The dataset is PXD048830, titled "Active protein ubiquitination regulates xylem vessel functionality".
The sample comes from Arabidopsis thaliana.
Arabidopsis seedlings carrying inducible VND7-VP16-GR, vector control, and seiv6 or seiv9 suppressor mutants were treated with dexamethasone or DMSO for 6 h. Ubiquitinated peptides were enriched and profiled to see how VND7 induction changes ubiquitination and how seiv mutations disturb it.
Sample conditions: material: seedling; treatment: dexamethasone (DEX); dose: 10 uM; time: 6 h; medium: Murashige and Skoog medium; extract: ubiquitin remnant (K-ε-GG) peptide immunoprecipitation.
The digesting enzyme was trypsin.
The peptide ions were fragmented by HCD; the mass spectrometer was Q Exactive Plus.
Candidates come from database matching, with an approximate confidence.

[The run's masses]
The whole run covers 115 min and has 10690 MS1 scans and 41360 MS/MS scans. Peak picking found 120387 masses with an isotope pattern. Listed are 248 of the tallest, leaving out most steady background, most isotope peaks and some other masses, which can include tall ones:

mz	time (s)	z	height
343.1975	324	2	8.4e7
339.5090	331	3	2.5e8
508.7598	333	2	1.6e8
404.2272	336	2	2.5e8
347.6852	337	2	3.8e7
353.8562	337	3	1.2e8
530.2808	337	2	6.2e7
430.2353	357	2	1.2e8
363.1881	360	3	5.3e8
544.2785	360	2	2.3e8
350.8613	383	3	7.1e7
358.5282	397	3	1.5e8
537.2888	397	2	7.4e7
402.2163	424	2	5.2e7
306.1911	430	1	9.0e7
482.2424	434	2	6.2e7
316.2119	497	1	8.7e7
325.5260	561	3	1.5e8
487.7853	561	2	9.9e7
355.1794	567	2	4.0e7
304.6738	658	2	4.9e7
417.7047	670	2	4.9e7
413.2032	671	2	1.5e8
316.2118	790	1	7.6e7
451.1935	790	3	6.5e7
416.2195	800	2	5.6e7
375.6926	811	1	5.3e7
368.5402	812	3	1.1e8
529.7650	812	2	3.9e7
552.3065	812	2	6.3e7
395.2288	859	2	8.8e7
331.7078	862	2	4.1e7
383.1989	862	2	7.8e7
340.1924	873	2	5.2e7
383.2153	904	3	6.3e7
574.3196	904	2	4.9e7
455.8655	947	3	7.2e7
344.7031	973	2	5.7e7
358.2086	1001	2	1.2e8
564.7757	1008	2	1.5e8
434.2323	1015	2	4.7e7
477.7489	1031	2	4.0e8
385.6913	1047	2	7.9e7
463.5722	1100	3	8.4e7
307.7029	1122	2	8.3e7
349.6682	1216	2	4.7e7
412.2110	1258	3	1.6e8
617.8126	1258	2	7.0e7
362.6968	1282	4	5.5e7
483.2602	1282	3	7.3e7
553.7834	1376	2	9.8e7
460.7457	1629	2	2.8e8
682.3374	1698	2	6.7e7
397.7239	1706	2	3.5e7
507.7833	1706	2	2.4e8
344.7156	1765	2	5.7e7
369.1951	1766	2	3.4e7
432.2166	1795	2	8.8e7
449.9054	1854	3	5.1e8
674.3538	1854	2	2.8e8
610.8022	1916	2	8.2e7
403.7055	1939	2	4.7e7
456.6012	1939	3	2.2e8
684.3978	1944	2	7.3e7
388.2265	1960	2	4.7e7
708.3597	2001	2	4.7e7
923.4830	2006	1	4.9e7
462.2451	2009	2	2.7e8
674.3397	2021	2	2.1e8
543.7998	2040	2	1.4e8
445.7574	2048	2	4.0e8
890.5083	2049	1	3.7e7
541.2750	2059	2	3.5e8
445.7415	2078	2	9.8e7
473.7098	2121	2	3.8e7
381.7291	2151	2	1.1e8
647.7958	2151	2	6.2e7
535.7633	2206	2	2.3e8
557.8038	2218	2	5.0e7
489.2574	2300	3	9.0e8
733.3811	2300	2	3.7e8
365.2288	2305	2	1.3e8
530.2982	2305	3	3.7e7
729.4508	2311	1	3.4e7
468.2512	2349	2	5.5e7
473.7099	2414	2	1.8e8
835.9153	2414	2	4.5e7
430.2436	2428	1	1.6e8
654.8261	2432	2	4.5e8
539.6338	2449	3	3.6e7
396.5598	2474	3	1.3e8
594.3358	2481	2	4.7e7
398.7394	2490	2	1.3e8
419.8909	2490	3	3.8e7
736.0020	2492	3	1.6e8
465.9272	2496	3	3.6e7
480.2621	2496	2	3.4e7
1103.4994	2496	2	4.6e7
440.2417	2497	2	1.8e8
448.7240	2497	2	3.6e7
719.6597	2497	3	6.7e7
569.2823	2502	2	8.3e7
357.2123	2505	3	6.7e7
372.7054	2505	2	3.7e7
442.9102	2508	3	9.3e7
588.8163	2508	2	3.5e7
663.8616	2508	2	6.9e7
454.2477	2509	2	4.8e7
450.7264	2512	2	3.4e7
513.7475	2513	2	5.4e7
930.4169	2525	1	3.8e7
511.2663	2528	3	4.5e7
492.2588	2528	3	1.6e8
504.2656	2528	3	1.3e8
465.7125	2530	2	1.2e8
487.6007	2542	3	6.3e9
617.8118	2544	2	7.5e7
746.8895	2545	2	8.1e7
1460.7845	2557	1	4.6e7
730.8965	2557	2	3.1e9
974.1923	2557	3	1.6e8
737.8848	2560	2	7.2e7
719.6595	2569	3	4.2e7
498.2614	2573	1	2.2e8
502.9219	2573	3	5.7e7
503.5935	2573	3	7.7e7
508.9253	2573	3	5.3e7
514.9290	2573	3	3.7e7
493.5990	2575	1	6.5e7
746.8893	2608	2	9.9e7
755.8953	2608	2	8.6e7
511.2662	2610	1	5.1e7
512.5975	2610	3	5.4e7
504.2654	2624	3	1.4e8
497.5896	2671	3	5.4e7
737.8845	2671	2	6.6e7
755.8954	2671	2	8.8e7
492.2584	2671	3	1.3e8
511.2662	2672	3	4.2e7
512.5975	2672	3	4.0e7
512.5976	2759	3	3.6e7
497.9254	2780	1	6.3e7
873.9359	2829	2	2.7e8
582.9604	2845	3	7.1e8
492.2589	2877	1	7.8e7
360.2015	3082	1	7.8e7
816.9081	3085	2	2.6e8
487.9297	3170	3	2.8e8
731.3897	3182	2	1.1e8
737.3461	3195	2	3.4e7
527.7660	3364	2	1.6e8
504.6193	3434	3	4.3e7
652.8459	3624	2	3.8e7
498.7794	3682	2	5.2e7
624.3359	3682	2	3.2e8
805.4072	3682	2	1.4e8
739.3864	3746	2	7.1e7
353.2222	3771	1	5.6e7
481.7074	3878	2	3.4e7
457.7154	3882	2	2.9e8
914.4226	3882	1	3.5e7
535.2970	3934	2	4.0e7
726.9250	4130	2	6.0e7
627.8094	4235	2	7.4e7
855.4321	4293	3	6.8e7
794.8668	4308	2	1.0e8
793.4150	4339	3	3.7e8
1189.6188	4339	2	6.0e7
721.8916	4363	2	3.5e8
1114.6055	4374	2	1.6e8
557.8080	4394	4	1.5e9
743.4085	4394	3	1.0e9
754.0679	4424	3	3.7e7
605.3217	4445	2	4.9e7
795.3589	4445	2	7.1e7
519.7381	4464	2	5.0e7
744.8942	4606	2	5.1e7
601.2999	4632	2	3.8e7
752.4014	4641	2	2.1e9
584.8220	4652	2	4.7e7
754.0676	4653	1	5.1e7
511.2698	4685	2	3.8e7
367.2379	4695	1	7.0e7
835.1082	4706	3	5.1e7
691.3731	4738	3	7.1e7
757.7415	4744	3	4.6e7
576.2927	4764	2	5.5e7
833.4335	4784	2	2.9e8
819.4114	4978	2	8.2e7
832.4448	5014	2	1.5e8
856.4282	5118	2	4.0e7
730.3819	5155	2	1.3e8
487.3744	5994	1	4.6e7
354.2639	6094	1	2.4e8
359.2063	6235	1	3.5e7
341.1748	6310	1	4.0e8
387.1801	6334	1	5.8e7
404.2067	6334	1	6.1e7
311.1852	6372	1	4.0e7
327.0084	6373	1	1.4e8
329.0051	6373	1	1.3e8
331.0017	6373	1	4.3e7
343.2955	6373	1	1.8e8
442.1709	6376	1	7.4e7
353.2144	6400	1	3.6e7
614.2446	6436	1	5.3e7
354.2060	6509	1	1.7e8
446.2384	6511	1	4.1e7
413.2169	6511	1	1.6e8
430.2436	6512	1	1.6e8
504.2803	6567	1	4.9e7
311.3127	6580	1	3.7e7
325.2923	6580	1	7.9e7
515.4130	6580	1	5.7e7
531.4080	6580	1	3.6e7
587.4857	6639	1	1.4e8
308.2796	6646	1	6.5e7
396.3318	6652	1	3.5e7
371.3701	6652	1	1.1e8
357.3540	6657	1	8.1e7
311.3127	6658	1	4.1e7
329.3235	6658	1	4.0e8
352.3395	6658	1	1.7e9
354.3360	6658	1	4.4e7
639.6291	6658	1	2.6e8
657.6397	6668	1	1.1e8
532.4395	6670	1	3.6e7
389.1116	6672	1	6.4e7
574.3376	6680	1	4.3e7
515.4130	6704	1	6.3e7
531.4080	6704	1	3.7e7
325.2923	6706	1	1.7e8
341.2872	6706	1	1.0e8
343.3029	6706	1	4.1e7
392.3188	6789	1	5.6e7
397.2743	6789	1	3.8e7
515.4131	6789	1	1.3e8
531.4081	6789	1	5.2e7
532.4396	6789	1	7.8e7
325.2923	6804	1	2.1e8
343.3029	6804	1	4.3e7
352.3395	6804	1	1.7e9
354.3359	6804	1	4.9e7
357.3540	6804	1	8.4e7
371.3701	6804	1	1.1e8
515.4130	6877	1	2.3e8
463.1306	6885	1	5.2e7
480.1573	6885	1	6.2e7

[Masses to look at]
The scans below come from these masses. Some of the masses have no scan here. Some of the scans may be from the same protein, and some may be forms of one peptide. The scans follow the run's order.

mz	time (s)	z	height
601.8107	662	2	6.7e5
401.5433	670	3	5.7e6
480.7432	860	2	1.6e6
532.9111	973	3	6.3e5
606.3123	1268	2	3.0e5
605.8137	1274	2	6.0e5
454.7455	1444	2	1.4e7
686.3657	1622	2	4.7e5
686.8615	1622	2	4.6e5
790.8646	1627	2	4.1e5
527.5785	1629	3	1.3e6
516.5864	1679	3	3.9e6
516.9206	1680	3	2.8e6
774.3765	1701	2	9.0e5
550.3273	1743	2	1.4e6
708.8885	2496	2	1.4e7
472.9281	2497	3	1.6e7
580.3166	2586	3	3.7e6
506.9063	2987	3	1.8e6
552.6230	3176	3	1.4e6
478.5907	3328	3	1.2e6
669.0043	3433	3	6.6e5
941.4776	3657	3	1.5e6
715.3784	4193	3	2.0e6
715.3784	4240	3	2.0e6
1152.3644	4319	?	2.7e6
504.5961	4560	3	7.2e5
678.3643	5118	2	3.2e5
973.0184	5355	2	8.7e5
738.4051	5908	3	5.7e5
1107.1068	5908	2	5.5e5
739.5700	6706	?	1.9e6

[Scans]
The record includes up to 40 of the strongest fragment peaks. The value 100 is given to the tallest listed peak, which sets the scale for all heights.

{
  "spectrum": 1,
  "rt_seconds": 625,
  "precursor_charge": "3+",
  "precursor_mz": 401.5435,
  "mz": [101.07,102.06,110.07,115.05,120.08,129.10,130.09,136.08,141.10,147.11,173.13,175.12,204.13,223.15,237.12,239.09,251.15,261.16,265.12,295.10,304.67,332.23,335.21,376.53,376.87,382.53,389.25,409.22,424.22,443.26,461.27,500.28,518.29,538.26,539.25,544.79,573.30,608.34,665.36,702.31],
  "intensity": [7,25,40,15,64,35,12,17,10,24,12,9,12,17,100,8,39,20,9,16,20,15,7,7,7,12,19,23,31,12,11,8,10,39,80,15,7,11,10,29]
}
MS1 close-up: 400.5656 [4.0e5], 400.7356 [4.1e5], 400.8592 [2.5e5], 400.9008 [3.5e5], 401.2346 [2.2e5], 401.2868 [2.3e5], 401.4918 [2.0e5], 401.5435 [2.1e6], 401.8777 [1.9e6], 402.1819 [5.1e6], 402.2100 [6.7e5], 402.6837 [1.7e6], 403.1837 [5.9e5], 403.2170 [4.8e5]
Sequences that fit:
1. HLTGEFEK[GG]K (almost certain)
Source protein: hypothetical protein (AT9943_LOCUS19623, A0A7G2FBV7) (or a close relative)
Labelled peaks: Imm-F at 120.08, Imm-H at 110.07, b2 at 251.15, b5 at 538.26, y1-18 at 129.10, Imm-E at 102.06, y1 at 147.11, b4 at 409.22, y2 at 389.25, a2 at 223.15, y1-17 at 130.09, y3 at 518.29, y4 at 665.36, y3-18 at 500.28

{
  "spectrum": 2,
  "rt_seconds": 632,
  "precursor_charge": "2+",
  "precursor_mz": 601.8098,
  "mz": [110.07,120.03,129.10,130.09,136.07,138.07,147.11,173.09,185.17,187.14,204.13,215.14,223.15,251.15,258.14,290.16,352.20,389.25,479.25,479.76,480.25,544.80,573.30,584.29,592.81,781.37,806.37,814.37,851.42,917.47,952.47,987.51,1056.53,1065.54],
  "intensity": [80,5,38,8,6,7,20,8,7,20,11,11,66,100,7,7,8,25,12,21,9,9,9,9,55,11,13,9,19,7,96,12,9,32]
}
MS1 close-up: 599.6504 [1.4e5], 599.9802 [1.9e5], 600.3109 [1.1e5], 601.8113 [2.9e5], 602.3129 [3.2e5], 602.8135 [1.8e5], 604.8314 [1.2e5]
Same neutral mass as scan 1, in a different charge state and at about the same time. Shared peaks include scan 1's b2, y1 and y2.
Sequences that fit:
1. HLTGEFEK[GG]K (almost certain)
Source protein: hypothetical protein (AT9943_LOCUS19623, A0A7G2FBV7) (or a close relative)
Labelled peaks: b2 at 251.15, y7 at 952.47, Imm-H at 110.07, a2 at 223.15, precursor-18^2 at 592.81, y1-18 at 129.10, y2 at 389.25, y1 at 147.11, int LT-28 at 187.14, y6 at 851.42, int LT at 215.14, b7 at 814.37, b3 at 352.20, y1-17 at 130.09

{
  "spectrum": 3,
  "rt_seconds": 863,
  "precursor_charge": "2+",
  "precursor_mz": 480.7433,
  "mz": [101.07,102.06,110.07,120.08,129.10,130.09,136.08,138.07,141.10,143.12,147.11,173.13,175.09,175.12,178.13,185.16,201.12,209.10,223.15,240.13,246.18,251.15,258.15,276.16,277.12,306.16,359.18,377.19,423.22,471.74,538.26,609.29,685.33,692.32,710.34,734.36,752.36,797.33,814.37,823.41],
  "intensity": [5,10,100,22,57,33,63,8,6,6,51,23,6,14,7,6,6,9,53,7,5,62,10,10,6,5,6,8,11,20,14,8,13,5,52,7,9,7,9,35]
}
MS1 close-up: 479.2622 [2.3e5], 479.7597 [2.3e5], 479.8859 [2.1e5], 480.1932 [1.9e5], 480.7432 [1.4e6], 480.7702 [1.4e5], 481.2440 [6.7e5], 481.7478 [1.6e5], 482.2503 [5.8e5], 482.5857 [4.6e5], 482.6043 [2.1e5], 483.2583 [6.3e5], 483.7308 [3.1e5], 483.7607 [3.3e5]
Against scan 2, the neutral mass is about 242.13 Da lighter. Shared peaks include that scan's b2, b7 and y1. Moved by the same mass: that scan's y6 to 609.29 (y5 here), y7 to 710.34 (y6 here).
Sequences that fit:
1. HLTGEFEK (almost certain)
Source protein: hypothetical protein (AT9943_LOCUS19623, A0A7G2FBV7) (or a close relative)
Labelled peaks: Imm-H at 110.07, b2 at 251.15, y1-18 at 129.10, a2 at 223.15, y6 at 710.34, y1 at 147.11, y7 at 823.41, y1-17 at 130.09, Imm-F at 120.08, precursor-18^2 at 471.74, b5 at 538.26, b6 at 685.33, y3 at 423.22, y2-18 at 258.15, y2 at 276.16, Imm-E at 102.06, b7 at 814.37, y5 at 609.29, int EF at 277.12, y6-18 at 692.32

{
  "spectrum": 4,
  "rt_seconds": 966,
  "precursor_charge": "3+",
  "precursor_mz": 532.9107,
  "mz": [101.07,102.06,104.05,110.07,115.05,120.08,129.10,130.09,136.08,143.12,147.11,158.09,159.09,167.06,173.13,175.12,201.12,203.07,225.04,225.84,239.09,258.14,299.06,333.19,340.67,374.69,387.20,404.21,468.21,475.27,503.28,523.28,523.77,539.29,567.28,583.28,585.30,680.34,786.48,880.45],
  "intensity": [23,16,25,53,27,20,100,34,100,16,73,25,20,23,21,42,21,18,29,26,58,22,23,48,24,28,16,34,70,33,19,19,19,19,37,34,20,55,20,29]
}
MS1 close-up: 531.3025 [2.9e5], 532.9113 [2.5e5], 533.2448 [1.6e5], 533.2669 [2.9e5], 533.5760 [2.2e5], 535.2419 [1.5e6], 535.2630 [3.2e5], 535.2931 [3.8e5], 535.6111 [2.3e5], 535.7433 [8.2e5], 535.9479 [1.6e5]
Sequences that fit:
1. GK[GG]DGLSDDQVSSM[Oxidation]K (highly likely)
Source protein: Probable calcium-binding protein CML13 (CML13, Q94AZ4)
Labelled peaks: y1-18 at 129.10, y1 at 147.11, y4 at 468.21, y5 at 567.28, y4-64 at 404.21, y1-17 at 130.09, Imm-M at 104.05, Imm-Q at 101.07, int GLS at 258.14, b5 at 585.30, y5-64 at 503.28, a3 at 387.20

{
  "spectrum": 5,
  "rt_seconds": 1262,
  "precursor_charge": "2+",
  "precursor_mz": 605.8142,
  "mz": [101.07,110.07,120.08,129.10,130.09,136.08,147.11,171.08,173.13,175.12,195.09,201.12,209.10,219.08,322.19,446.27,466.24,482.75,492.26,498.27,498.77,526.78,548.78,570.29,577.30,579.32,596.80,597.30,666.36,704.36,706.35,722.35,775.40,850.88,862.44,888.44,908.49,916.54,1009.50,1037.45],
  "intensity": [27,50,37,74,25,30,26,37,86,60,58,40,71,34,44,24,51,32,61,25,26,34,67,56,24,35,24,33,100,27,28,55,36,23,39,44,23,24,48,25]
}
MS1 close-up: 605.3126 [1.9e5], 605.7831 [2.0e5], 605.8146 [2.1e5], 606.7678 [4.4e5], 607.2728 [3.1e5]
Sequences that fit:
1. ASGSK[GG]SLGSFR (almost certain)
Source protein: Aquaporin PIP2-2 (PIP2-2, P43287) (or a close relative)
Labelled peaks: y6 at 666.36, y1 at 175.12, y10^2 at 570.29, y4 at 466.24, y2 at 322.19, Imm-F at 120.08, y5 at 579.32, y9^2 at 526.78, precursor-17^2 at 597.30, y8^2 M+1 at 498.77, y8^2 at 498.27, y7 at 908.49

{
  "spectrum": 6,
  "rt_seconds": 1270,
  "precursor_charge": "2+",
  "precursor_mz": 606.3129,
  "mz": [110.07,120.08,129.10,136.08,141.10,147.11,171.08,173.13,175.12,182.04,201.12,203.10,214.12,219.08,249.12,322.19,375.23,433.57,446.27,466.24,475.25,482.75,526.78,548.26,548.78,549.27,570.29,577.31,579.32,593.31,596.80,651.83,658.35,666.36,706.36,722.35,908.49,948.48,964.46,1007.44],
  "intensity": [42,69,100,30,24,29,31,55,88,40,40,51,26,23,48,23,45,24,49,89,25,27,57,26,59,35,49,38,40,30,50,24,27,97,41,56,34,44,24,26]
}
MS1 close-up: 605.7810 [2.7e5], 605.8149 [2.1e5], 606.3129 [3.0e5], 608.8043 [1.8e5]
Sequences that fit:
1. ASGSK[GG]SLGSFR at M+1 (almost certain)
Source protein: Aquaporin PIP2-2 (PIP2-2, P43287) (or a close relative)
Labelled peaks: y6 at 666.36, y4 at 466.24, y1 at 175.12, Imm-F at 120.08, y9^2 at 526.78, precursor-18^2 at 596.80, y10^2 at 570.29, y5 at 579.32, y7 at 908.49, y2 at 322.19

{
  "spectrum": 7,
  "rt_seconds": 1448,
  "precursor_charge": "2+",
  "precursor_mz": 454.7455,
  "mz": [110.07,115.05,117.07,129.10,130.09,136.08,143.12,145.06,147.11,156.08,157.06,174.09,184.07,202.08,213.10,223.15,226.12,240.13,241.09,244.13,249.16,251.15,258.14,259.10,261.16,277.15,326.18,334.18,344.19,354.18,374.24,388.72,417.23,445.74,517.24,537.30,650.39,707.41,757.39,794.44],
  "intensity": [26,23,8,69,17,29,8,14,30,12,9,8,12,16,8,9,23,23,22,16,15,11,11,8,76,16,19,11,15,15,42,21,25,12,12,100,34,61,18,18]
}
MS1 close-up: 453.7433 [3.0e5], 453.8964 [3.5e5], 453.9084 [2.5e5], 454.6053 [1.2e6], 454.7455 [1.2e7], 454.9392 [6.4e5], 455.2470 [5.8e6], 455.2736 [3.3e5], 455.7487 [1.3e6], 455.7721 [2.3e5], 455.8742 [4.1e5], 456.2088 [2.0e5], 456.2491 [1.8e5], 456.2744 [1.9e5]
Sequences that fit:
1. GGSGLYLNK (almost certain)
Source protein: Serine carboxypeptidase-like 25 (SCPL25, Q8L9Y0)
Labelled peaks: y4 at 537.30, y2 at 261.16, y1-18 at 129.10, y6 at 707.41, y3 at 374.24, y5 at 650.39, y1 at 147.11, Imm-Y at 136.08, y8-18^2 at 417.23, int SGL-18 at 240.13, b2 at 115.05, b4-18 at 241.09, y7-18^2 at 388.72, y7 at 794.44, y1-17 at 130.09, int LY at 277.15, y2-17 at 244.13, b3 at 202.08, int LY-28 at 249.16, b5-18 at 354.18, int GS at 145.06, precursor-18^2 at 445.74, b6-18 at 517.24, b3-18 at 184.07, int GLY at 334.18, int SGL at 258.14, b4 at 259.10, int GS-28 at 117.07, a3 at 174.09

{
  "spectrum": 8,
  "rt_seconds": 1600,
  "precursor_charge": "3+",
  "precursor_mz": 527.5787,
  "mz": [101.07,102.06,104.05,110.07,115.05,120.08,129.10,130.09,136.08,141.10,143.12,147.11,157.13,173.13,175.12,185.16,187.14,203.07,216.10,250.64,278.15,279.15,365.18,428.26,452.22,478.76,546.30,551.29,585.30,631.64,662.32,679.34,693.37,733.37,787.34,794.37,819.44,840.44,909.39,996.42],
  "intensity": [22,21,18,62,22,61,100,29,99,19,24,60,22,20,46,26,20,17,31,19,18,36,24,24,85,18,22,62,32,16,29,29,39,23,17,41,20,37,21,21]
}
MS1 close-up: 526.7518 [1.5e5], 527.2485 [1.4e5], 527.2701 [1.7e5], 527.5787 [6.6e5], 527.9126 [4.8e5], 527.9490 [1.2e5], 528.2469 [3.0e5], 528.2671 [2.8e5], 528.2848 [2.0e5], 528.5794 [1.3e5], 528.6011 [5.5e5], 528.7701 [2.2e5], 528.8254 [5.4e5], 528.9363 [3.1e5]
Relative to scan 4, this peptide measures about 16.00 Da lighter. The peaks in common include that scan's b5 and y1. Shifted by that mass: that scan's y4 to 452.22, y5 to 551.29.
Sequences that fit:
1. GK[GG]DGLSDDQVSSMK (almost certain)
Source protein: Probable calcium-binding protein CML13 (CML13, Q94AZ4)
Labelled peaks: y1-18 at 129.10, y4 at 452.22, y5 at 551.29, y1 at 147.11, y7 at 794.37, b5 at 585.30, y1-17 at 130.09, y6 at 679.34, y6-17 at 662.32, y3 at 365.18, Imm-Q at 101.07, y9 at 996.42, y8 at 909.39, y2 at 278.15, Imm-M at 104.05, b7 at 787.34

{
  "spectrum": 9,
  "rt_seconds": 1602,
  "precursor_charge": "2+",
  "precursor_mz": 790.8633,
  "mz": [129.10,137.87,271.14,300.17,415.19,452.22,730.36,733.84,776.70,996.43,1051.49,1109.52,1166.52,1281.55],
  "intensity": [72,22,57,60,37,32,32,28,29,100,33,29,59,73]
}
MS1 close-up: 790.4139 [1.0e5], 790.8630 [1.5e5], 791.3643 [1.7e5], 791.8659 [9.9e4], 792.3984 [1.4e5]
Sequences that fit:
1. GK[GG]DGLSDDQVSSMK (highly likely)
Source protein: Probable calcium-binding protein CML13 (CML13, Q94AZ4)
Labelled peaks: y9 at 996.43, y12 at 1281.55, y1-18 at 129.10, b2 at 300.17, y11 at 1166.52, b3 at 415.19, y4 at 452.22, y10 at 1109.52

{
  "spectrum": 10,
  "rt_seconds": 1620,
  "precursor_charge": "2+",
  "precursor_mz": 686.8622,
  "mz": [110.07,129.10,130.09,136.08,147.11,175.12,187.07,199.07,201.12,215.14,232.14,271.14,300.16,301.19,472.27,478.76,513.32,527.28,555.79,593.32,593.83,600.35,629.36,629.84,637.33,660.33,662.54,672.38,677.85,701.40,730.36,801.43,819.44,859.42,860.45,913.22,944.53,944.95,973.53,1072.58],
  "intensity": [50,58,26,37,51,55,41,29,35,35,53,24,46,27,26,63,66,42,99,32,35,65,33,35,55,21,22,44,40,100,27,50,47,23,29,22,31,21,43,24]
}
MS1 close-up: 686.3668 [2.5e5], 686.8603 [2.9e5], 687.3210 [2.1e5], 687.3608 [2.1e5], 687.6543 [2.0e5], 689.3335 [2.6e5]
Sequences that fit:
1. GELEK[GG]TSPALGR at M+1 (almost certain)
Source protein: Ubiquitin carboxyl-terminal hydrolase 6 (UBP6, Q949Y0)
Labelled peaks: y7 at 701.40, y5 at 513.32, y6 at 600.35, y1 at 175.12, y2 at 232.14, b3 at 300.16, b2 at 187.07, precursor-17^2 at 677.85, y10^2 M+1 at 593.83, y10^2 at 593.32, y8^2 at 472.27, y9 at 1072.58, b7 at 859.42

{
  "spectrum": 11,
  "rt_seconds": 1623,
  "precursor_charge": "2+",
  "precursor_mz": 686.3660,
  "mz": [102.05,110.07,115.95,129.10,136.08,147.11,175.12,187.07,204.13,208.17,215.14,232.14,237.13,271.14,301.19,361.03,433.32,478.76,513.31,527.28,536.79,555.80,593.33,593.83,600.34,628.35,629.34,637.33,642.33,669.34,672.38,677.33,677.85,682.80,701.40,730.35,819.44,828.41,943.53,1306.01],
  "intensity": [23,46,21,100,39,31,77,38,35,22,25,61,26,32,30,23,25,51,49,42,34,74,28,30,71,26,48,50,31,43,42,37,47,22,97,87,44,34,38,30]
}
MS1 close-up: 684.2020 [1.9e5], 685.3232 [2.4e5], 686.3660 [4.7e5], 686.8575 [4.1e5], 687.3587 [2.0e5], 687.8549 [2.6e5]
Sequences that fit:
1. GELEK[GG]TSPALGR (almost certain)
Source protein: Ubiquitin carboxyl-terminal hydrolase 6 (UBP6, Q949Y0)
Labelled peaks: y7 at 701.40, y1 at 175.12, y6 at 600.34, y2 at 232.14, y5 at 513.31, precursor-17^2 at 677.85, b2 at 187.07, y8 at 943.53, y9^2 at 536.79, y10^2 M+1 at 593.83, y10^2 at 593.33, Imm-E at 102.05

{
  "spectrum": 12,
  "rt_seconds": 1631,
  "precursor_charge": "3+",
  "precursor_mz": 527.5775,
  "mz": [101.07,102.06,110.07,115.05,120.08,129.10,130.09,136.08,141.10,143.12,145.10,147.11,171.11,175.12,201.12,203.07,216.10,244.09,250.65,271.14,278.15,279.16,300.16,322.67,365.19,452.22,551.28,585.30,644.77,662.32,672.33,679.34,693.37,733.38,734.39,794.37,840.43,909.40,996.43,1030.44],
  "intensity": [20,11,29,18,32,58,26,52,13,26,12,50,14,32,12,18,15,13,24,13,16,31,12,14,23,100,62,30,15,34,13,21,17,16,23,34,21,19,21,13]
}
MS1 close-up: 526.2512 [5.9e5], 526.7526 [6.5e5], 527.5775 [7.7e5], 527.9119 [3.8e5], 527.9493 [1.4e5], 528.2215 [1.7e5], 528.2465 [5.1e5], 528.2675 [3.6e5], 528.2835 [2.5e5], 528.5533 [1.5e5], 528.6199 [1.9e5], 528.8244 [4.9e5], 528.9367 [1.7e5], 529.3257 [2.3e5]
The same neutral mass as scan 9, in a different charge state and at about the same time. Shared peaks include that scan's b2, y4 and y9.
Sequences that fit:
1. GK[GG]DGLSDDQVSSMK (almost certain)
Source protein: Probable calcium-binding protein CML13 (CML13, Q94AZ4)
Labelled peaks: y4 at 452.22, y5 at 551.28, y1-18 at 129.10, y1 at 147.11, y6-17 at 662.32, y7 at 794.37, b5 at 585.30, y1-17 at 130.09, int GL-28 at 143.12, y3 at 365.19, y6 at 679.34, y9 at 996.43, Imm-Q at 101.07, y8 at 909.40, int SD at 203.07, y2 at 278.15, int DQ-28 at 216.10, int GL at 171.11, b9 at 1030.44, int DQ at 244.09, b6 at 672.33, b2 at 300.16, int LS at 201.12

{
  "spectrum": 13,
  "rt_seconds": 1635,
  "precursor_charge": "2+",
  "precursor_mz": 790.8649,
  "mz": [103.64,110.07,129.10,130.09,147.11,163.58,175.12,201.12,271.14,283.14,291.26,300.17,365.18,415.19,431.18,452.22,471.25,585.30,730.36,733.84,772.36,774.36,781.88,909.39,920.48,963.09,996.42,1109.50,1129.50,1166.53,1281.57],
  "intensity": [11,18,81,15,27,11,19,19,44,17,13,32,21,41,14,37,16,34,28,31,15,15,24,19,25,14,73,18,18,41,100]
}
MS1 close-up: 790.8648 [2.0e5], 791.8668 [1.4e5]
Same neutral mass as scan 8, at another charge. Shared peaks include that scan's b5, y1, y3, y4, y8 and y9.
Sequences that fit:
1. GK[GG]DGLSDDQVSSMK (almost certain)
Source protein: Probable calcium-binding protein CML13 (CML13, Q94AZ4)
Labelled peaks: y12 at 1281.57, y1-18 at 129.10, y9 at 996.42, b3 at 415.19, y11 at 1166.53, y4 at 452.22, b5 at 585.30, b2 at 300.17, y1 at 147.11, y3 at 365.18, int LS at 201.12, y8 at 909.39, b10 at 1129.50, y10 at 1109.50, b2-17 at 283.14, y1-17 at 130.09, int LSDD at 431.18

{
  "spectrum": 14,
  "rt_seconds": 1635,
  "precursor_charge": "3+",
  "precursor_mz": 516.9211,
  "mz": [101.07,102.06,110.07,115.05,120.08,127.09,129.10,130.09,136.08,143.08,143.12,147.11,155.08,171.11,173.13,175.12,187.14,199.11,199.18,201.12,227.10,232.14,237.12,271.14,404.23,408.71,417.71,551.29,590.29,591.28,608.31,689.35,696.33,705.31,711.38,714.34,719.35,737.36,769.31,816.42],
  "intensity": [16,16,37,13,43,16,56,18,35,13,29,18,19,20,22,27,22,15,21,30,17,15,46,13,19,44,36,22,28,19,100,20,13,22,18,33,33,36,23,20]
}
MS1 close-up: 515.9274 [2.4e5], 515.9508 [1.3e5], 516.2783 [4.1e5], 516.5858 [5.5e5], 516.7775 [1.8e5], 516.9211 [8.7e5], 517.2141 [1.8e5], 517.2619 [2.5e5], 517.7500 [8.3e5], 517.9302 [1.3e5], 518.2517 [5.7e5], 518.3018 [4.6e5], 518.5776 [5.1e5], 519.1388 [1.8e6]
Sequences that fit:
1. AK[GG]DVEGPEGFQTR at M+1 (almost certain)
Source protein: Aquaporin PIP2-2 (PIP2-2, P43287)
Labelled peaks: y5 at 608.31, y7-18^2 at 408.71, Imm-F at 120.08, y7^2 at 417.71, y6 at 737.36, y6-18 at 719.35, b6 at 714.34, y1 at 175.12, y4 at 551.29, y3 at 404.23, y5-17 at 591.28, Imm-Q at 101.07, Imm-E at 102.06, b6-18 at 696.33

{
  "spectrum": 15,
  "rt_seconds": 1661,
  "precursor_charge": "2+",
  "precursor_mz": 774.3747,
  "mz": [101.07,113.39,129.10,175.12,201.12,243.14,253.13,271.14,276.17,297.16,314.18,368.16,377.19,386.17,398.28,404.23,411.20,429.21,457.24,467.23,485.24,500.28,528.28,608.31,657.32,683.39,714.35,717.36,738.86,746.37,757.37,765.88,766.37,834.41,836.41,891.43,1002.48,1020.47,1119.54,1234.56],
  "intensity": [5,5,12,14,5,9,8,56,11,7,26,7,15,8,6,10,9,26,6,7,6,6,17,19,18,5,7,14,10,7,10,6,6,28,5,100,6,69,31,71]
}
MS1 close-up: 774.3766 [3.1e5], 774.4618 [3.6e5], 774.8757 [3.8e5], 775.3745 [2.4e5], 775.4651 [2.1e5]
Sequences that fit:
1. AK[GG]DVEGPEGFQTR (almost certain)
Source protein: Aquaporin PIP2-2 (PIP2-2, P43287)
Labelled peaks: y8 at 891.43, y11 at 1234.56, y9 at 1020.47, y10 at 1119.54, y7 at 834.41, b3 at 429.21, b2 at 314.18, y5 at 608.31, b5 at 657.32, b4 at 528.28, y1 at 175.12, y2 at 276.17, y3 at 404.23, y12^2 at 738.86, b3-18 at 411.20, b6 at 714.35, b2-17 at 297.16, a4 at 500.28, int K[GG]DV at 457.24, y9-18 at 1002.48, Imm-Q at 101.07

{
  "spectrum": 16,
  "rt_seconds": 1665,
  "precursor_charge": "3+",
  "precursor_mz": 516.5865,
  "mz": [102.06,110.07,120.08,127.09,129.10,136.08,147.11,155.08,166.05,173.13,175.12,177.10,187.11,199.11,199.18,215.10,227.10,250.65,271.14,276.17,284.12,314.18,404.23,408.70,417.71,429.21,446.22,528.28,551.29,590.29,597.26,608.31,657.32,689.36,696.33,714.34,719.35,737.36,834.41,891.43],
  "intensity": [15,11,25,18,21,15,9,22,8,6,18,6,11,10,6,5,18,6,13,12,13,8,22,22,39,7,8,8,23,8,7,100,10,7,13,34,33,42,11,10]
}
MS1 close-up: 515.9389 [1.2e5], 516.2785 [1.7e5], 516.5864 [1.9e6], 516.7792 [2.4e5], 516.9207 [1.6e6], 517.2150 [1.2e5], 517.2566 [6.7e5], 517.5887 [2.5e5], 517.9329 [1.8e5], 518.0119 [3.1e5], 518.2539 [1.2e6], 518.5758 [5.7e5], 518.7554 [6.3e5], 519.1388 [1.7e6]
The same neutral mass as scan 15, at another charge and at about the same time. The peaks in common include scan 15's b5, b6, y1, y2, y3, y5, y7 and y8.
Sequences that fit:
1. AK[GG]DVEGPEGFQTR (almost certain)
Source protein: Aquaporin PIP2-2 (PIP2-2, P43287)
Labelled peaks: y5 at 608.31, y6 at 737.36, y7^2 at 417.71, b6 at 714.34, y6-18 at 719.35, Imm-F at 120.08, y4 at 551.29, y7-18^2 at 408.70, y3 at 404.23, int GP at 155.08, y1 at 175.12, int PE at 227.10, int GP-28 at 127.09, Imm-E at 102.06, int EGP at 284.12, b6-18 at 696.33, y2 at 276.17, y7 at 834.41, int DV-28 at 187.11, int PE-28 at 199.11, y8 at 891.43, b5 at 657.32, b4 at 528.28, b2 at 314.18, y8^2 at 446.22, y5-18 at 590.29, b3 at 429.21, int DV at 215.10

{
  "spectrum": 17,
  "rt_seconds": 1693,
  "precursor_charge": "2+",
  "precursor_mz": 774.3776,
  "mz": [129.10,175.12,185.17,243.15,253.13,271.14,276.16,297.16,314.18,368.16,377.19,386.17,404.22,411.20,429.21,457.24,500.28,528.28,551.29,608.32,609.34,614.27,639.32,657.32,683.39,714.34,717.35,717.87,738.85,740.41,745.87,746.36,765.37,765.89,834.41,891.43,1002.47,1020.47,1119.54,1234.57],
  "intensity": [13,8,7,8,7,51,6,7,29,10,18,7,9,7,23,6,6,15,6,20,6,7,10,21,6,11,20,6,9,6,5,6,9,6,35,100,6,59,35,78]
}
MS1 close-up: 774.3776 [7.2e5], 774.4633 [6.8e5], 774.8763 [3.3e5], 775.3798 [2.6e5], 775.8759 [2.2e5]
The same neutral mass as scan 16, at another charge and at about the same time. Recurring here: scan 16's b6, y1, y2, y3, y4, y5, y7 and y8.
Sequences that fit:
1. AK[GG]DVEGPEGFQTR (almost certain)
Source protein: Aquaporin PIP2-2 (PIP2-2, P43287)
Labelled peaks: y8 at 891.43, y11 at 1234.57, y9 at 1020.47, y10 at 1119.54, y7 at 834.41, b2 at 314.18, b3 at 429.21, b5 at 657.32, y5 at 608.32, b4 at 528.28, b6 at 714.34, b5-18 at 639.32, y12^2 at 738.85, y3 at 404.22, precursor-18^2 at 765.37, y1 at 175.12, b3-18 at 411.20, b2-17 at 297.16, y2 at 276.16, y4 at 551.29, int K[GG]DV at 457.24, a4 at 500.28, y9-18 at 1002.47

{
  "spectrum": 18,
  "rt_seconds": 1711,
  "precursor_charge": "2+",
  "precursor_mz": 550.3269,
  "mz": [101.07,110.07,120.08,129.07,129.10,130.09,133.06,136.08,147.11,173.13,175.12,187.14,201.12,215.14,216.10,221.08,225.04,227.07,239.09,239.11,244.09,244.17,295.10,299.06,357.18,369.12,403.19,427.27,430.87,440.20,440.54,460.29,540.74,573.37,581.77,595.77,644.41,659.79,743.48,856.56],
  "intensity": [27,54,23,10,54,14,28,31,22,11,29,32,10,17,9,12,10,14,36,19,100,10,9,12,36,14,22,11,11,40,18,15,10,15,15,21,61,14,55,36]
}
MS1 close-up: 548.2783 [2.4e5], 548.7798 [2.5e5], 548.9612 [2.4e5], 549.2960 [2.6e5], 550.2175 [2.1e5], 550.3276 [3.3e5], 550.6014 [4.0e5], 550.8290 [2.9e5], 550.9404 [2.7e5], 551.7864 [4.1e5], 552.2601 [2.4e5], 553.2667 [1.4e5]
Sequences that fit:
1. DQLVALK[GG]AK (almost certain)
Source protein: Shikimate O-hydroxycinnamoyltransferase (HST, Q9FI78)
Labelled peaks: b2 at 244.09, y5 at 644.41, y6 at 743.48, y1-18 at 129.10, y7 at 856.56, b3 at 357.18, Imm-Q at 101.07, y1 at 147.11, y4 at 573.37, y3 at 460.29, b2-17 at 227.07, y1-17 at 130.09, int ALK[GG] at 427.27, y2-17 at 201.12, a2 at 216.10

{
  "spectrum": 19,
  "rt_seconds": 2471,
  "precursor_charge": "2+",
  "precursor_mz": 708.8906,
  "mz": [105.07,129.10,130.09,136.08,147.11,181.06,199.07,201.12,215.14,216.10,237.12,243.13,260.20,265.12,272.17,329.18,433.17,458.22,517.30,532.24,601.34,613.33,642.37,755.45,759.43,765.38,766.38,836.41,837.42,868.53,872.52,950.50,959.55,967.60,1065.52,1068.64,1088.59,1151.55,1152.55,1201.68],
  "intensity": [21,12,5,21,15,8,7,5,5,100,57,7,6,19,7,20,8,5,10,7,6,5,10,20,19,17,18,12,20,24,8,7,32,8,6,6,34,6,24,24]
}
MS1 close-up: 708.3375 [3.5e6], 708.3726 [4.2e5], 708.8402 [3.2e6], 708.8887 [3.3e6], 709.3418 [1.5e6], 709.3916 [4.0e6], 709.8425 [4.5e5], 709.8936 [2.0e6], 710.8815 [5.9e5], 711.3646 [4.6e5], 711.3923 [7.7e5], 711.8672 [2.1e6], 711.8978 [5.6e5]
Sequences that fit:
1. SQIESIK[GG]EQLK (almost certain)
Source protein: Nascent polypeptide-associated complex subunit alpha-like protein 5 (At1g33040, Q8LGC6)
Labelled peaks: b2 at 216.10, y8 at 1088.59, y7 at 959.55, y9 at 1201.68, b3 at 329.18, y5 at 759.43, y1 at 147.11, y1-18 at 129.10, y4 at 517.30, y6 at 872.52, int IE at 243.13, b2-17 at 199.07, y9^2 at 601.34, y2 at 260.20, int IE-28 at 215.14, y1-17 at 130.09, int SI at 201.12, int IK[GG]EQ at 613.33, b4 at 458.22

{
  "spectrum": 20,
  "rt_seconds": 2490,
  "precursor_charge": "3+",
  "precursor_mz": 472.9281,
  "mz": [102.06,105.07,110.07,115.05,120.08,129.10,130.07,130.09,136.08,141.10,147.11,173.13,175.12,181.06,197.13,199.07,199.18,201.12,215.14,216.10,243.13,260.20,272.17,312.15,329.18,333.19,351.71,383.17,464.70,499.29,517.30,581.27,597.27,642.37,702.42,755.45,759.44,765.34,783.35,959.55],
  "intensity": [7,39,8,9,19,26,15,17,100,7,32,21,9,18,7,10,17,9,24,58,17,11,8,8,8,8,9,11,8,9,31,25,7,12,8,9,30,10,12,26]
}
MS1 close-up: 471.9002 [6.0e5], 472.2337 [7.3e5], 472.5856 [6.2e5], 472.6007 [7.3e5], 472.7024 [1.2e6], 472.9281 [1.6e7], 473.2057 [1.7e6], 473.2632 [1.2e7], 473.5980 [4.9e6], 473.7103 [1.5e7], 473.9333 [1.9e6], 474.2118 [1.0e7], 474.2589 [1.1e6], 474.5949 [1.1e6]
The same neutral mass as scan 19, in a different charge state and at about the same time. Recurring here: that scan's b2, b3, y1, y2, y4, y5 and y7.
Sequences that fit:
1. SQIESIK[GG]EQLK (almost certain)
Source protein: Nascent polypeptide-associated complex subunit alpha-like protein 5 (At1g33040, Q8LGC6)
Labelled peaks: b2 at 216.10, y1 at 147.11, y4 at 517.30, y5 at 759.44, y1-18 at 129.10, y7 at 959.55, y1-17 at 130.09, y2 at 260.20, b2-17 at 199.07, y4-18 at 499.29, b3 at 329.18, b3-17 at 312.15, Imm-E at 102.06

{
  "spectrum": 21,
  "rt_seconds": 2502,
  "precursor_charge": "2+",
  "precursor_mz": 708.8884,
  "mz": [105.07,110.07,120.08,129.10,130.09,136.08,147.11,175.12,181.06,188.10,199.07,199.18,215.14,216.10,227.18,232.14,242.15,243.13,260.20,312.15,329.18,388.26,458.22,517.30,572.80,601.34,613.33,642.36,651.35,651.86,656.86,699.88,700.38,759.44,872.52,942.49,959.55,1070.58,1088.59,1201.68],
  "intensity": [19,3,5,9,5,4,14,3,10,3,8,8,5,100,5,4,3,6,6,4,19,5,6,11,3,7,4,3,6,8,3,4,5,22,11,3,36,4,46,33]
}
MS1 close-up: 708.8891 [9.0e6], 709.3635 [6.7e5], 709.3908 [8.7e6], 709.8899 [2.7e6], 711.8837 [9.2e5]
The same neutral mass as scan 20, in a different charge state and at about the same time. Recurring here: scan 20's b2, b3, y1, y2, y4, y5 and y7.
Sequences that fit:
1. SQIESIK[GG]EQLK (almost certain)
Source protein: Nascent polypeptide-associated complex subunit alpha-like protein 5 (At1g33040, Q8LGC6)
Labelled peaks: b2 at 216.10, y8 at 1088.59, y7 at 959.55, y9 at 1201.68, y5 at 759.44, b3 at 329.18, y1 at 147.11, y6 at 872.52, y4 at 517.30, y1-18 at 129.10, b2-17 at 199.07, y9^2 at 601.34, int IE at 243.13, b4 at 458.22, y2 at 260.20, y1-17 at 130.09, y3 at 388.26, precursor-17^2 at 700.38, int IE-28 at 215.14, y8-18 at 1070.58, int IK[GG]EQ at 613.33, precursor-18^2 at 699.88, b3-17 at 312.15, int QI at 242.15, a2 at 188.10, y10-17^2 at 656.86

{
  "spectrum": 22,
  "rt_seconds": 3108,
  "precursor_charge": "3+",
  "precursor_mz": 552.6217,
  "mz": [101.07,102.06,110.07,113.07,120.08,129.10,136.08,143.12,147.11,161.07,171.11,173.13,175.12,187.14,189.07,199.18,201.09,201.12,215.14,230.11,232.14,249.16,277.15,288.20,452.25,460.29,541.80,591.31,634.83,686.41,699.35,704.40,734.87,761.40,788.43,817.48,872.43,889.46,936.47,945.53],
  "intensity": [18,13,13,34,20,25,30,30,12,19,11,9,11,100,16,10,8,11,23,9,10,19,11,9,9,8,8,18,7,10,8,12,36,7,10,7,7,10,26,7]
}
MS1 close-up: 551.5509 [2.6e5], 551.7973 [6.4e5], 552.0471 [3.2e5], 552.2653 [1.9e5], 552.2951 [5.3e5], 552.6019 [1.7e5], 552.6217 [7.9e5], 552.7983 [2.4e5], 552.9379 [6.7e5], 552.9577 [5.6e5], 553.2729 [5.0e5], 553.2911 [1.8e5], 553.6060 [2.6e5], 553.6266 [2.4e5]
Sequences that fit:
1. TIYITQPTWGNHPK (about even)
Source protein: Aspartate aminotransferase 3, chloroplastic (ASP3, P46644), if the peptide is right
Labelled peaks: a2 at 187.14, Imm-Y at 136.08, y8 at 936.47, y1-18 at 129.10, b2 at 215.14, Imm-Q at 101.07, Imm-H at 110.07, y1 at 147.11
Probably co-isolated: GMAEADHQILSSEIR (3+, m/z 552.94): y1 at 175.12, b2 at 189.07, y2 at 288.20, y5 at 591.31, y6 at 704.40, y7 at 817.48, y8 at 945.53

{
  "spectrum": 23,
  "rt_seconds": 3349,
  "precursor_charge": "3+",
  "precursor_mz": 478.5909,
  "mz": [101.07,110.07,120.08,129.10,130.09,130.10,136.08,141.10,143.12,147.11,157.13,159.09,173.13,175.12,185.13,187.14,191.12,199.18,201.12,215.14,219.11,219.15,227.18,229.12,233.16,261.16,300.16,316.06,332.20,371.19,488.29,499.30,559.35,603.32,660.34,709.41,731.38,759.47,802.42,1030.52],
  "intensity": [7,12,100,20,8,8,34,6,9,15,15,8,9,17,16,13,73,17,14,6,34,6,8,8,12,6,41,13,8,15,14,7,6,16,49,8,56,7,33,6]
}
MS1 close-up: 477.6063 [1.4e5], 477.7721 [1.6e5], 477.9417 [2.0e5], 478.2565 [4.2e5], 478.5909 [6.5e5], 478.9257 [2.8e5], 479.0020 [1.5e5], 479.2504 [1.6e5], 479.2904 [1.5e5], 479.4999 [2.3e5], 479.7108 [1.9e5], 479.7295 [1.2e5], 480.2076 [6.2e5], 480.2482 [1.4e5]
Sequences that fit: unassigned

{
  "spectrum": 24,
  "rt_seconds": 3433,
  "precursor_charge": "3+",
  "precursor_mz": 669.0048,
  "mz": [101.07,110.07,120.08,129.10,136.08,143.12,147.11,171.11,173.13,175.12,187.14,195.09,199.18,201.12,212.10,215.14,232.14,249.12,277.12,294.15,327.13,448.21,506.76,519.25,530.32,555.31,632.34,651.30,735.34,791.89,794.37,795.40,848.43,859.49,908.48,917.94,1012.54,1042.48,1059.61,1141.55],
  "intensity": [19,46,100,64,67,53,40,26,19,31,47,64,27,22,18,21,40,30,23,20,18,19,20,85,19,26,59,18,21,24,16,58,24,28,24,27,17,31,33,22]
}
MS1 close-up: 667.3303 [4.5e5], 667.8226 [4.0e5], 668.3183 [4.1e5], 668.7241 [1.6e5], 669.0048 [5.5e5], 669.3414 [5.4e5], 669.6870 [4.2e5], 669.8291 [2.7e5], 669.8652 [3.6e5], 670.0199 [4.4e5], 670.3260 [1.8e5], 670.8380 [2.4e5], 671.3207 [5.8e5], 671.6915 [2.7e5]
Sequences that fit:
1. GLPNDQETK[GG]LYIATDGR (almost certain)
Source protein: Shikimate O-hydroxycinnamoyltransferase (HST, Q9FI78)
Labelled peaks: y5 at 519.25, Imm-Y at 136.08, y6 at 632.34, y7 at 795.40, a2 at 143.12, y2 at 232.14, y1 at 175.12, y15^2 at 917.94, b2 at 171.11, y8 at 908.48, Imm-Q at 101.07, y4 at 448.21, int PND at 327.13

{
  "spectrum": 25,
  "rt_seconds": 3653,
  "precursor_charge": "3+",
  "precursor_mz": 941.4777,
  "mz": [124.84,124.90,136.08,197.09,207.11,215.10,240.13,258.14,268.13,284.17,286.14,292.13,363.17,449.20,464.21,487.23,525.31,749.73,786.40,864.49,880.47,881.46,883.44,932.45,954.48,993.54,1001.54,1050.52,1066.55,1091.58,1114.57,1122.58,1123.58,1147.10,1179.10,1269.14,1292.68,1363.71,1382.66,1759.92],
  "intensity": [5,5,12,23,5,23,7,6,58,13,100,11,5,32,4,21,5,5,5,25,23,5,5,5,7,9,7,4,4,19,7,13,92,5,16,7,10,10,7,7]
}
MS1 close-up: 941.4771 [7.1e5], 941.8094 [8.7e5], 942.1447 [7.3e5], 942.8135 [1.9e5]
Sequences that fit: unknown

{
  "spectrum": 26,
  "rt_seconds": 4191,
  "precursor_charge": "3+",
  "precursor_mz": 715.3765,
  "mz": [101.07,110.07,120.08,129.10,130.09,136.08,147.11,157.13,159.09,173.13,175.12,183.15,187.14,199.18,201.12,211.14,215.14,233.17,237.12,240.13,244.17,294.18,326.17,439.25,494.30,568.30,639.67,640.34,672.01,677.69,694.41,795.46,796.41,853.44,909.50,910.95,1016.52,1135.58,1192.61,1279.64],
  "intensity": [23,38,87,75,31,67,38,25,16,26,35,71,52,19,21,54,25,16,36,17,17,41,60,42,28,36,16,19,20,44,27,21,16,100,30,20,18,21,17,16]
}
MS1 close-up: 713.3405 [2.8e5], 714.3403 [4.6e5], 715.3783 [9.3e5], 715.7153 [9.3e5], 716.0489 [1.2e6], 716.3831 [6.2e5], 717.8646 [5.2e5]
Sequences that fit:
1. IPLDPSK[GG]SGPENTTVSIFK (almost certain)
Source protein: Shikimate O-hydroxycinnamoyltransferase (HST, Q9FI78)
Labelled peaks: y15^2 at 853.44, Imm-F at 120.08, y1-18 at 129.10, a2 at 183.15, int PLD at 326.17, b2 at 211.14, y18^3 at 677.69, b4 at 439.25, y2 at 294.18, y1 at 147.11, y10^2 at 568.30, y1-17 at 130.09, y8 at 909.50, y4 at 494.30, y6 at 694.41, int TV-28 at 173.13, y10 at 1135.58, int TV at 201.12, y7 at 795.46, y16^2 at 910.95, y11 at 1192.61, y12 at 1279.64, y14-17^2 at 796.41

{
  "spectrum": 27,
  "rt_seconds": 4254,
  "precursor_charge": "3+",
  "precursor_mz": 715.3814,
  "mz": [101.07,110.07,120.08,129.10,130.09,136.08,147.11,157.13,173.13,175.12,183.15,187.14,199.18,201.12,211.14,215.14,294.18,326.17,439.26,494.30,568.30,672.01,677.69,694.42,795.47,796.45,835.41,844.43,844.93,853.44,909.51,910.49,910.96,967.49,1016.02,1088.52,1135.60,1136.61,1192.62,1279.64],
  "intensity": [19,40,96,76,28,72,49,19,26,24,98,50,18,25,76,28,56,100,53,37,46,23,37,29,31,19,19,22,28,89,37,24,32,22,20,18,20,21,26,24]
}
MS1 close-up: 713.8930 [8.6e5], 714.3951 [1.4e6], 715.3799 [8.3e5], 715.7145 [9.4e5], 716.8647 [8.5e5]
Same precursor as scan 26. Shared peaks include scan 26's y8, y10, y10^2, y11, y12, y15^2, y16^2 and y18^3.
Sequences that fit:
1. IPLDPSK[GG]SGPENTTVSIFK (almost certain)
Source protein: Shikimate O-hydroxycinnamoyltransferase (HST, Q9FI78)
Labelled peaks: int PLD at 326.17, a2 at 183.15, Imm-F at 120.08, y15^2 at 853.44, b2 at 211.14, y1-18 at 129.10, y2 at 294.18, b4 at 439.26, y1 at 147.11, y10^2 at 568.30, y8 at 909.51, y4 at 494.30, y18^3 at 677.69, y16^2 at 910.96, y7 at 795.47, y15-17^2 at 844.93, y1-17 at 130.09, y11 at 1192.62, int TV-28 at 173.13, int TV at 201.12, y12 at 1279.64, y15-18^2 at 844.43, y17^2 at 967.49, y10 M+1 at 1136.61, y18^2 at 1016.02, y10 at 1135.60

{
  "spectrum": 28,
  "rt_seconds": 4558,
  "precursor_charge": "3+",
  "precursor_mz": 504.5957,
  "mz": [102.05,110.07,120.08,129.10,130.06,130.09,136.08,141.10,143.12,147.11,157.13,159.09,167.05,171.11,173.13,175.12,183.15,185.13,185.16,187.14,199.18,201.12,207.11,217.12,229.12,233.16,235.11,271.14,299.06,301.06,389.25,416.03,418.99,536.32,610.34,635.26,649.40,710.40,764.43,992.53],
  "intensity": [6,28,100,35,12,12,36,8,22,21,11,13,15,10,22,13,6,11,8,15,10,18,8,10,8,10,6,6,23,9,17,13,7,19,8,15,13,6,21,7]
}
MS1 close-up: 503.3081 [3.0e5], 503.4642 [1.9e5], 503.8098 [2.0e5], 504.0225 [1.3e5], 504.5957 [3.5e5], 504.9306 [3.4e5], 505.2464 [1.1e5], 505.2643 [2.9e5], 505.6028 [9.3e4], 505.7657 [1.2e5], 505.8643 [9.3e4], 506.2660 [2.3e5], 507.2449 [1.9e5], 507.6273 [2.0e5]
Sequences that fit:
1. LGDSFDIDLFK[GG]K (almost certain)
Source protein: Protein SMAX1-LIKE 2 (SMXL2, Q9M0C5)
Labelled peaks: Imm-F at 120.08, y1-18 at 129.10, a2 at 143.12, y1 at 147.11, y5 at 764.43, y3 at 536.32, int DI-28 at 201.12, y2 at 389.25, b6 at 635.26, y4 at 649.40, y1-17 at 130.09, b2 at 171.11, int SF-28 at 207.11, int DI at 229.12, y7 at 992.53, int SF at 235.11

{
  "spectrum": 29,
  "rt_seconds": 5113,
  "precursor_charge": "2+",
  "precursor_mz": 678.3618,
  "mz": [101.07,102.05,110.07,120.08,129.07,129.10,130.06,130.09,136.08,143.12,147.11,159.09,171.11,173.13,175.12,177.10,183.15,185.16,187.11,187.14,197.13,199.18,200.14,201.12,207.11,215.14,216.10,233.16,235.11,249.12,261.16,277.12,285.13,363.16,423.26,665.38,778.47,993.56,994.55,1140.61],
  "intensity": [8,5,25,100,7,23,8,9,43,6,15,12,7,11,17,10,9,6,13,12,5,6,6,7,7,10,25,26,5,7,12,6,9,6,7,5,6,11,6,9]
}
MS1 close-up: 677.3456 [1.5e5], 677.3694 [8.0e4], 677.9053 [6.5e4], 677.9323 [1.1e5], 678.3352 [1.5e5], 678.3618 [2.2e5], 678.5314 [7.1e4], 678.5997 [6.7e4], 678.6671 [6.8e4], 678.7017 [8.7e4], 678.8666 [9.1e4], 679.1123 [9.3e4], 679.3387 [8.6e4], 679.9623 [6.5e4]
Sequences that fit:
1. TNFSQILEYIK (almost certain)
Source protein: Biotin synthase, mitochondrial (BIO2, P54967)
Labelled peaks: Imm-F at 120.08, Imm-Y at 136.08, b2 at 216.10, y1-18 at 129.10, y1 at 147.11, y8 at 993.56, y1-17 at 130.09, y9 at 1140.61, Imm-Q at 101.07, int FS-28 at 207.11, y3 at 423.26, b3 at 363.16, y6 at 778.47, int FS at 235.11, y5 at 665.38, Imm-E at 102.05

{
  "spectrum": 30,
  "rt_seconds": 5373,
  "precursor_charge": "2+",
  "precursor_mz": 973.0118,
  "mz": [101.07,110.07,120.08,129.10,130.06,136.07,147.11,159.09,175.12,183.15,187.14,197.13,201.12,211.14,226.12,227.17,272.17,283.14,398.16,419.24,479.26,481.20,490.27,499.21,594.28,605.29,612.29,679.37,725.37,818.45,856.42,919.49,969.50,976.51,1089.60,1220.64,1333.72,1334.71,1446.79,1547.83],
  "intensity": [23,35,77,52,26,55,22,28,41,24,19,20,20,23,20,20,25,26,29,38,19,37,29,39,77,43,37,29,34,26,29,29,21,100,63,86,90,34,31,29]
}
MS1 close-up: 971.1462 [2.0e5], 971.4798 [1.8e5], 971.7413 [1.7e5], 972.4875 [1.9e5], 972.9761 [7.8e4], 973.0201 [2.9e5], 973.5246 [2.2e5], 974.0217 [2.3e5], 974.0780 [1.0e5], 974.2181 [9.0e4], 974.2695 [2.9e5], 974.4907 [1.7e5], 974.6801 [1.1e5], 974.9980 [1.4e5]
Sequences that fit:
1. DPNATIIMLGTGTGIAPFR (almost certain)
Source protein: Ferredoxin--NADP reductase, leaf isozyme 1, chloroplastic (LFNR1, Q9FKW6)
Labelled peaks: y10 at 976.51, y13 at 1333.72, y12 at 1220.64, Imm-F at 120.08, b6-18 at 594.28, y11 at 1089.60, y1 at 175.12, b5 at 499.21, y3 at 419.24, b5-18 at 481.20, b6 at 612.29, b7 at 725.37, y14 at 1446.79, b4 at 398.16, y15 at 1547.83, y9 at 919.49, y4 at 490.27, b8 at 856.42, int PNA at 283.14, y8 at 818.45, b9 at 969.50, int II at 227.17

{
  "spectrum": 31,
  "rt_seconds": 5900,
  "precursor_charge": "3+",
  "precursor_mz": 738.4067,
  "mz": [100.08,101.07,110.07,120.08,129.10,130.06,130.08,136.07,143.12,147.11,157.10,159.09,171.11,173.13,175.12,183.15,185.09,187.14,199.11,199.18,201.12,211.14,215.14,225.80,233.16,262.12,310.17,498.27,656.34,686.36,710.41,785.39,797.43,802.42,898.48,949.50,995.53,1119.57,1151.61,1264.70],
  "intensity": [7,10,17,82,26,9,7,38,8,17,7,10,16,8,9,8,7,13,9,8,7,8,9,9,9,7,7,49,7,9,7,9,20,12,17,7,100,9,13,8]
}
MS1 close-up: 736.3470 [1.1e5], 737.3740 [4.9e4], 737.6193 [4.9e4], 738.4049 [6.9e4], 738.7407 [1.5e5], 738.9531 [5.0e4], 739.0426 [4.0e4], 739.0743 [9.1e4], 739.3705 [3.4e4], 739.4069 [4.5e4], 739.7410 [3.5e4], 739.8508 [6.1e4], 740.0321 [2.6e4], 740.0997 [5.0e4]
Sequences that fit:
1. FNGLAWLFLGVPTSSSLLYK (almost certain)
Source protein: Ferredoxin--NADP reductase, leaf isozyme 1, chloroplastic (LFNR1, Q9FKW6)
Labelled peaks: y9 at 995.53, Imm-F at 120.08, y9^2 at 498.27, Imm-Y at 136.07, y1-18 at 129.10, y7 at 797.43, y8 at 898.48, y1 at 147.11, int GL at 171.11, y11 at 1151.61, b7 at 802.42, Imm-W at 159.09, int PT at 199.11, b10 at 1119.57, b7-17 at 785.39, int SL-28 at 173.13, int GL-28 at 143.12, y12 at 1264.70, int GV at 157.10, y2 at 310.17, int SL at 201.12, b8 at 949.50, y1-17 at 130.08, y6 at 710.41, b2 at 262.12

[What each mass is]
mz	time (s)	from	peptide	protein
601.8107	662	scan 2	HLTGEFEK[GG]K	hypothetical protein (A0A7G2FBV7) (or a close relative)
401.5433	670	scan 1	HLTGEFEK[GG]K	hypothetical protein (A0A7G2FBV7) (or a close relative)
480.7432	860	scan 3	HLTGEFEK	hypothetical protein (A0A7G2FBV7) (or a close relative)
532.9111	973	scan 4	GK[GG]DGLSDDQVSSM[Oxidation]K	CML13
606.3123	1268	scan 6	ASGSK[GG]SLGSFR at M+1	PIP2-2 (or a close relative)
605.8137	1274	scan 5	ASGSK[GG]SLGSFR	PIP2-2 (or a close relative)
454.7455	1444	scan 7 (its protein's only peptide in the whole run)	GGSGLYLNK	SCPL25 (rests on one peptide)
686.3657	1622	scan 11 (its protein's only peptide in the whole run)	GELEK[GG]TSPALGR	UBP6 (rests on one peptide)
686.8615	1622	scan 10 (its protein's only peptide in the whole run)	GELEK[GG]TSPALGR at M+1	UBP6 (rests on one peptide)
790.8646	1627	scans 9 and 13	GK[GG]DGLSDDQVSSMK	CML13
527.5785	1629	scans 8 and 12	GK[GG]DGLSDDQVSSMK	CML13
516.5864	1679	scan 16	AK[GG]DVEGPEGFQTR	PIP2-2
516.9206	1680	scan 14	AK[GG]DVEGPEGFQTR at M+1	PIP2-2
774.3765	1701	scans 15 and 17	AK[GG]DVEGPEGFQTR	PIP2-2
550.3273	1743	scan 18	DQLVALK[GG]AK	HST
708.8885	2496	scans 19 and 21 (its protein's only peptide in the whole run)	SQIESIK[GG]EQLK	At1g33040 (rests on one peptide)
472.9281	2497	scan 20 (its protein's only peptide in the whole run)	SQIESIK[GG]EQLK	At1g33040 (rests on one peptide)
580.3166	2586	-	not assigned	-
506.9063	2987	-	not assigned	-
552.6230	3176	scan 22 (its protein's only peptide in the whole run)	TIYITQPTWGNHPK (uncertain)	ASP3, if the peptide is right (rests on one peptide)
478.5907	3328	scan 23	not assigned	-
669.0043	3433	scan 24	GLPNDQETK[GG]LYIATDGR	HST
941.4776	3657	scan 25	not assigned	-
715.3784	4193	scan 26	IPLDPSK[GG]SGPENTTVSIFK	HST
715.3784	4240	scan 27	IPLDPSK[GG]SGPENTTVSIFK	HST
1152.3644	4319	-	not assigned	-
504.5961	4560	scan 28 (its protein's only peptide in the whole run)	LGDSFDIDLFK[GG]K	SMXL2 (rests on one peptide)
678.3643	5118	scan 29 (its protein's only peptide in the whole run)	TNFSQILEYIK	BIO2 (rests on one peptide)
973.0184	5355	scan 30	DPNATIIMLGTGTGIAPFR	LFNR1
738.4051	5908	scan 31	FNGLAWLFLGVPTSSSLLYK	LFNR1
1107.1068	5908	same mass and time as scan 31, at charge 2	FNGLAWLFLGVPTSSSLLYK	LFNR1
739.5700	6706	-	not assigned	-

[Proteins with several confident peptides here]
- Scans 1, 2 and 3: 2 peptides of hypothetical protein (AT9943_LOCUS19623, A0A7G2FBV7). These scans cover residues 432-440 of its 620 residues. Each could also come from a close relative.
- Scans 5, 6, 14, 15, 16 and 17: 2 peptides of Aquaporin PIP2-2 (PIP2-2, P43287). These scans cover residues 2-14 and 270-280 of its 285 residues. 1 of the peptides could also come from a close relative.
- Scans 18, 24, 26 and 27: 3 peptides of Shikimate O-hydroxycinnamoyltransferase (HST, Q9FI78). These scans cover residues 211-229, 233-241 and 270-286 of its 433 residues.
- Scans 30 and 31: 2 peptides of Ferredoxin--NADP reductase, leaf isozyme 1, chloroplastic (LFNR1, Q9FKW6). These scans cover residues 206-224 and 240-259 of its 360 residues.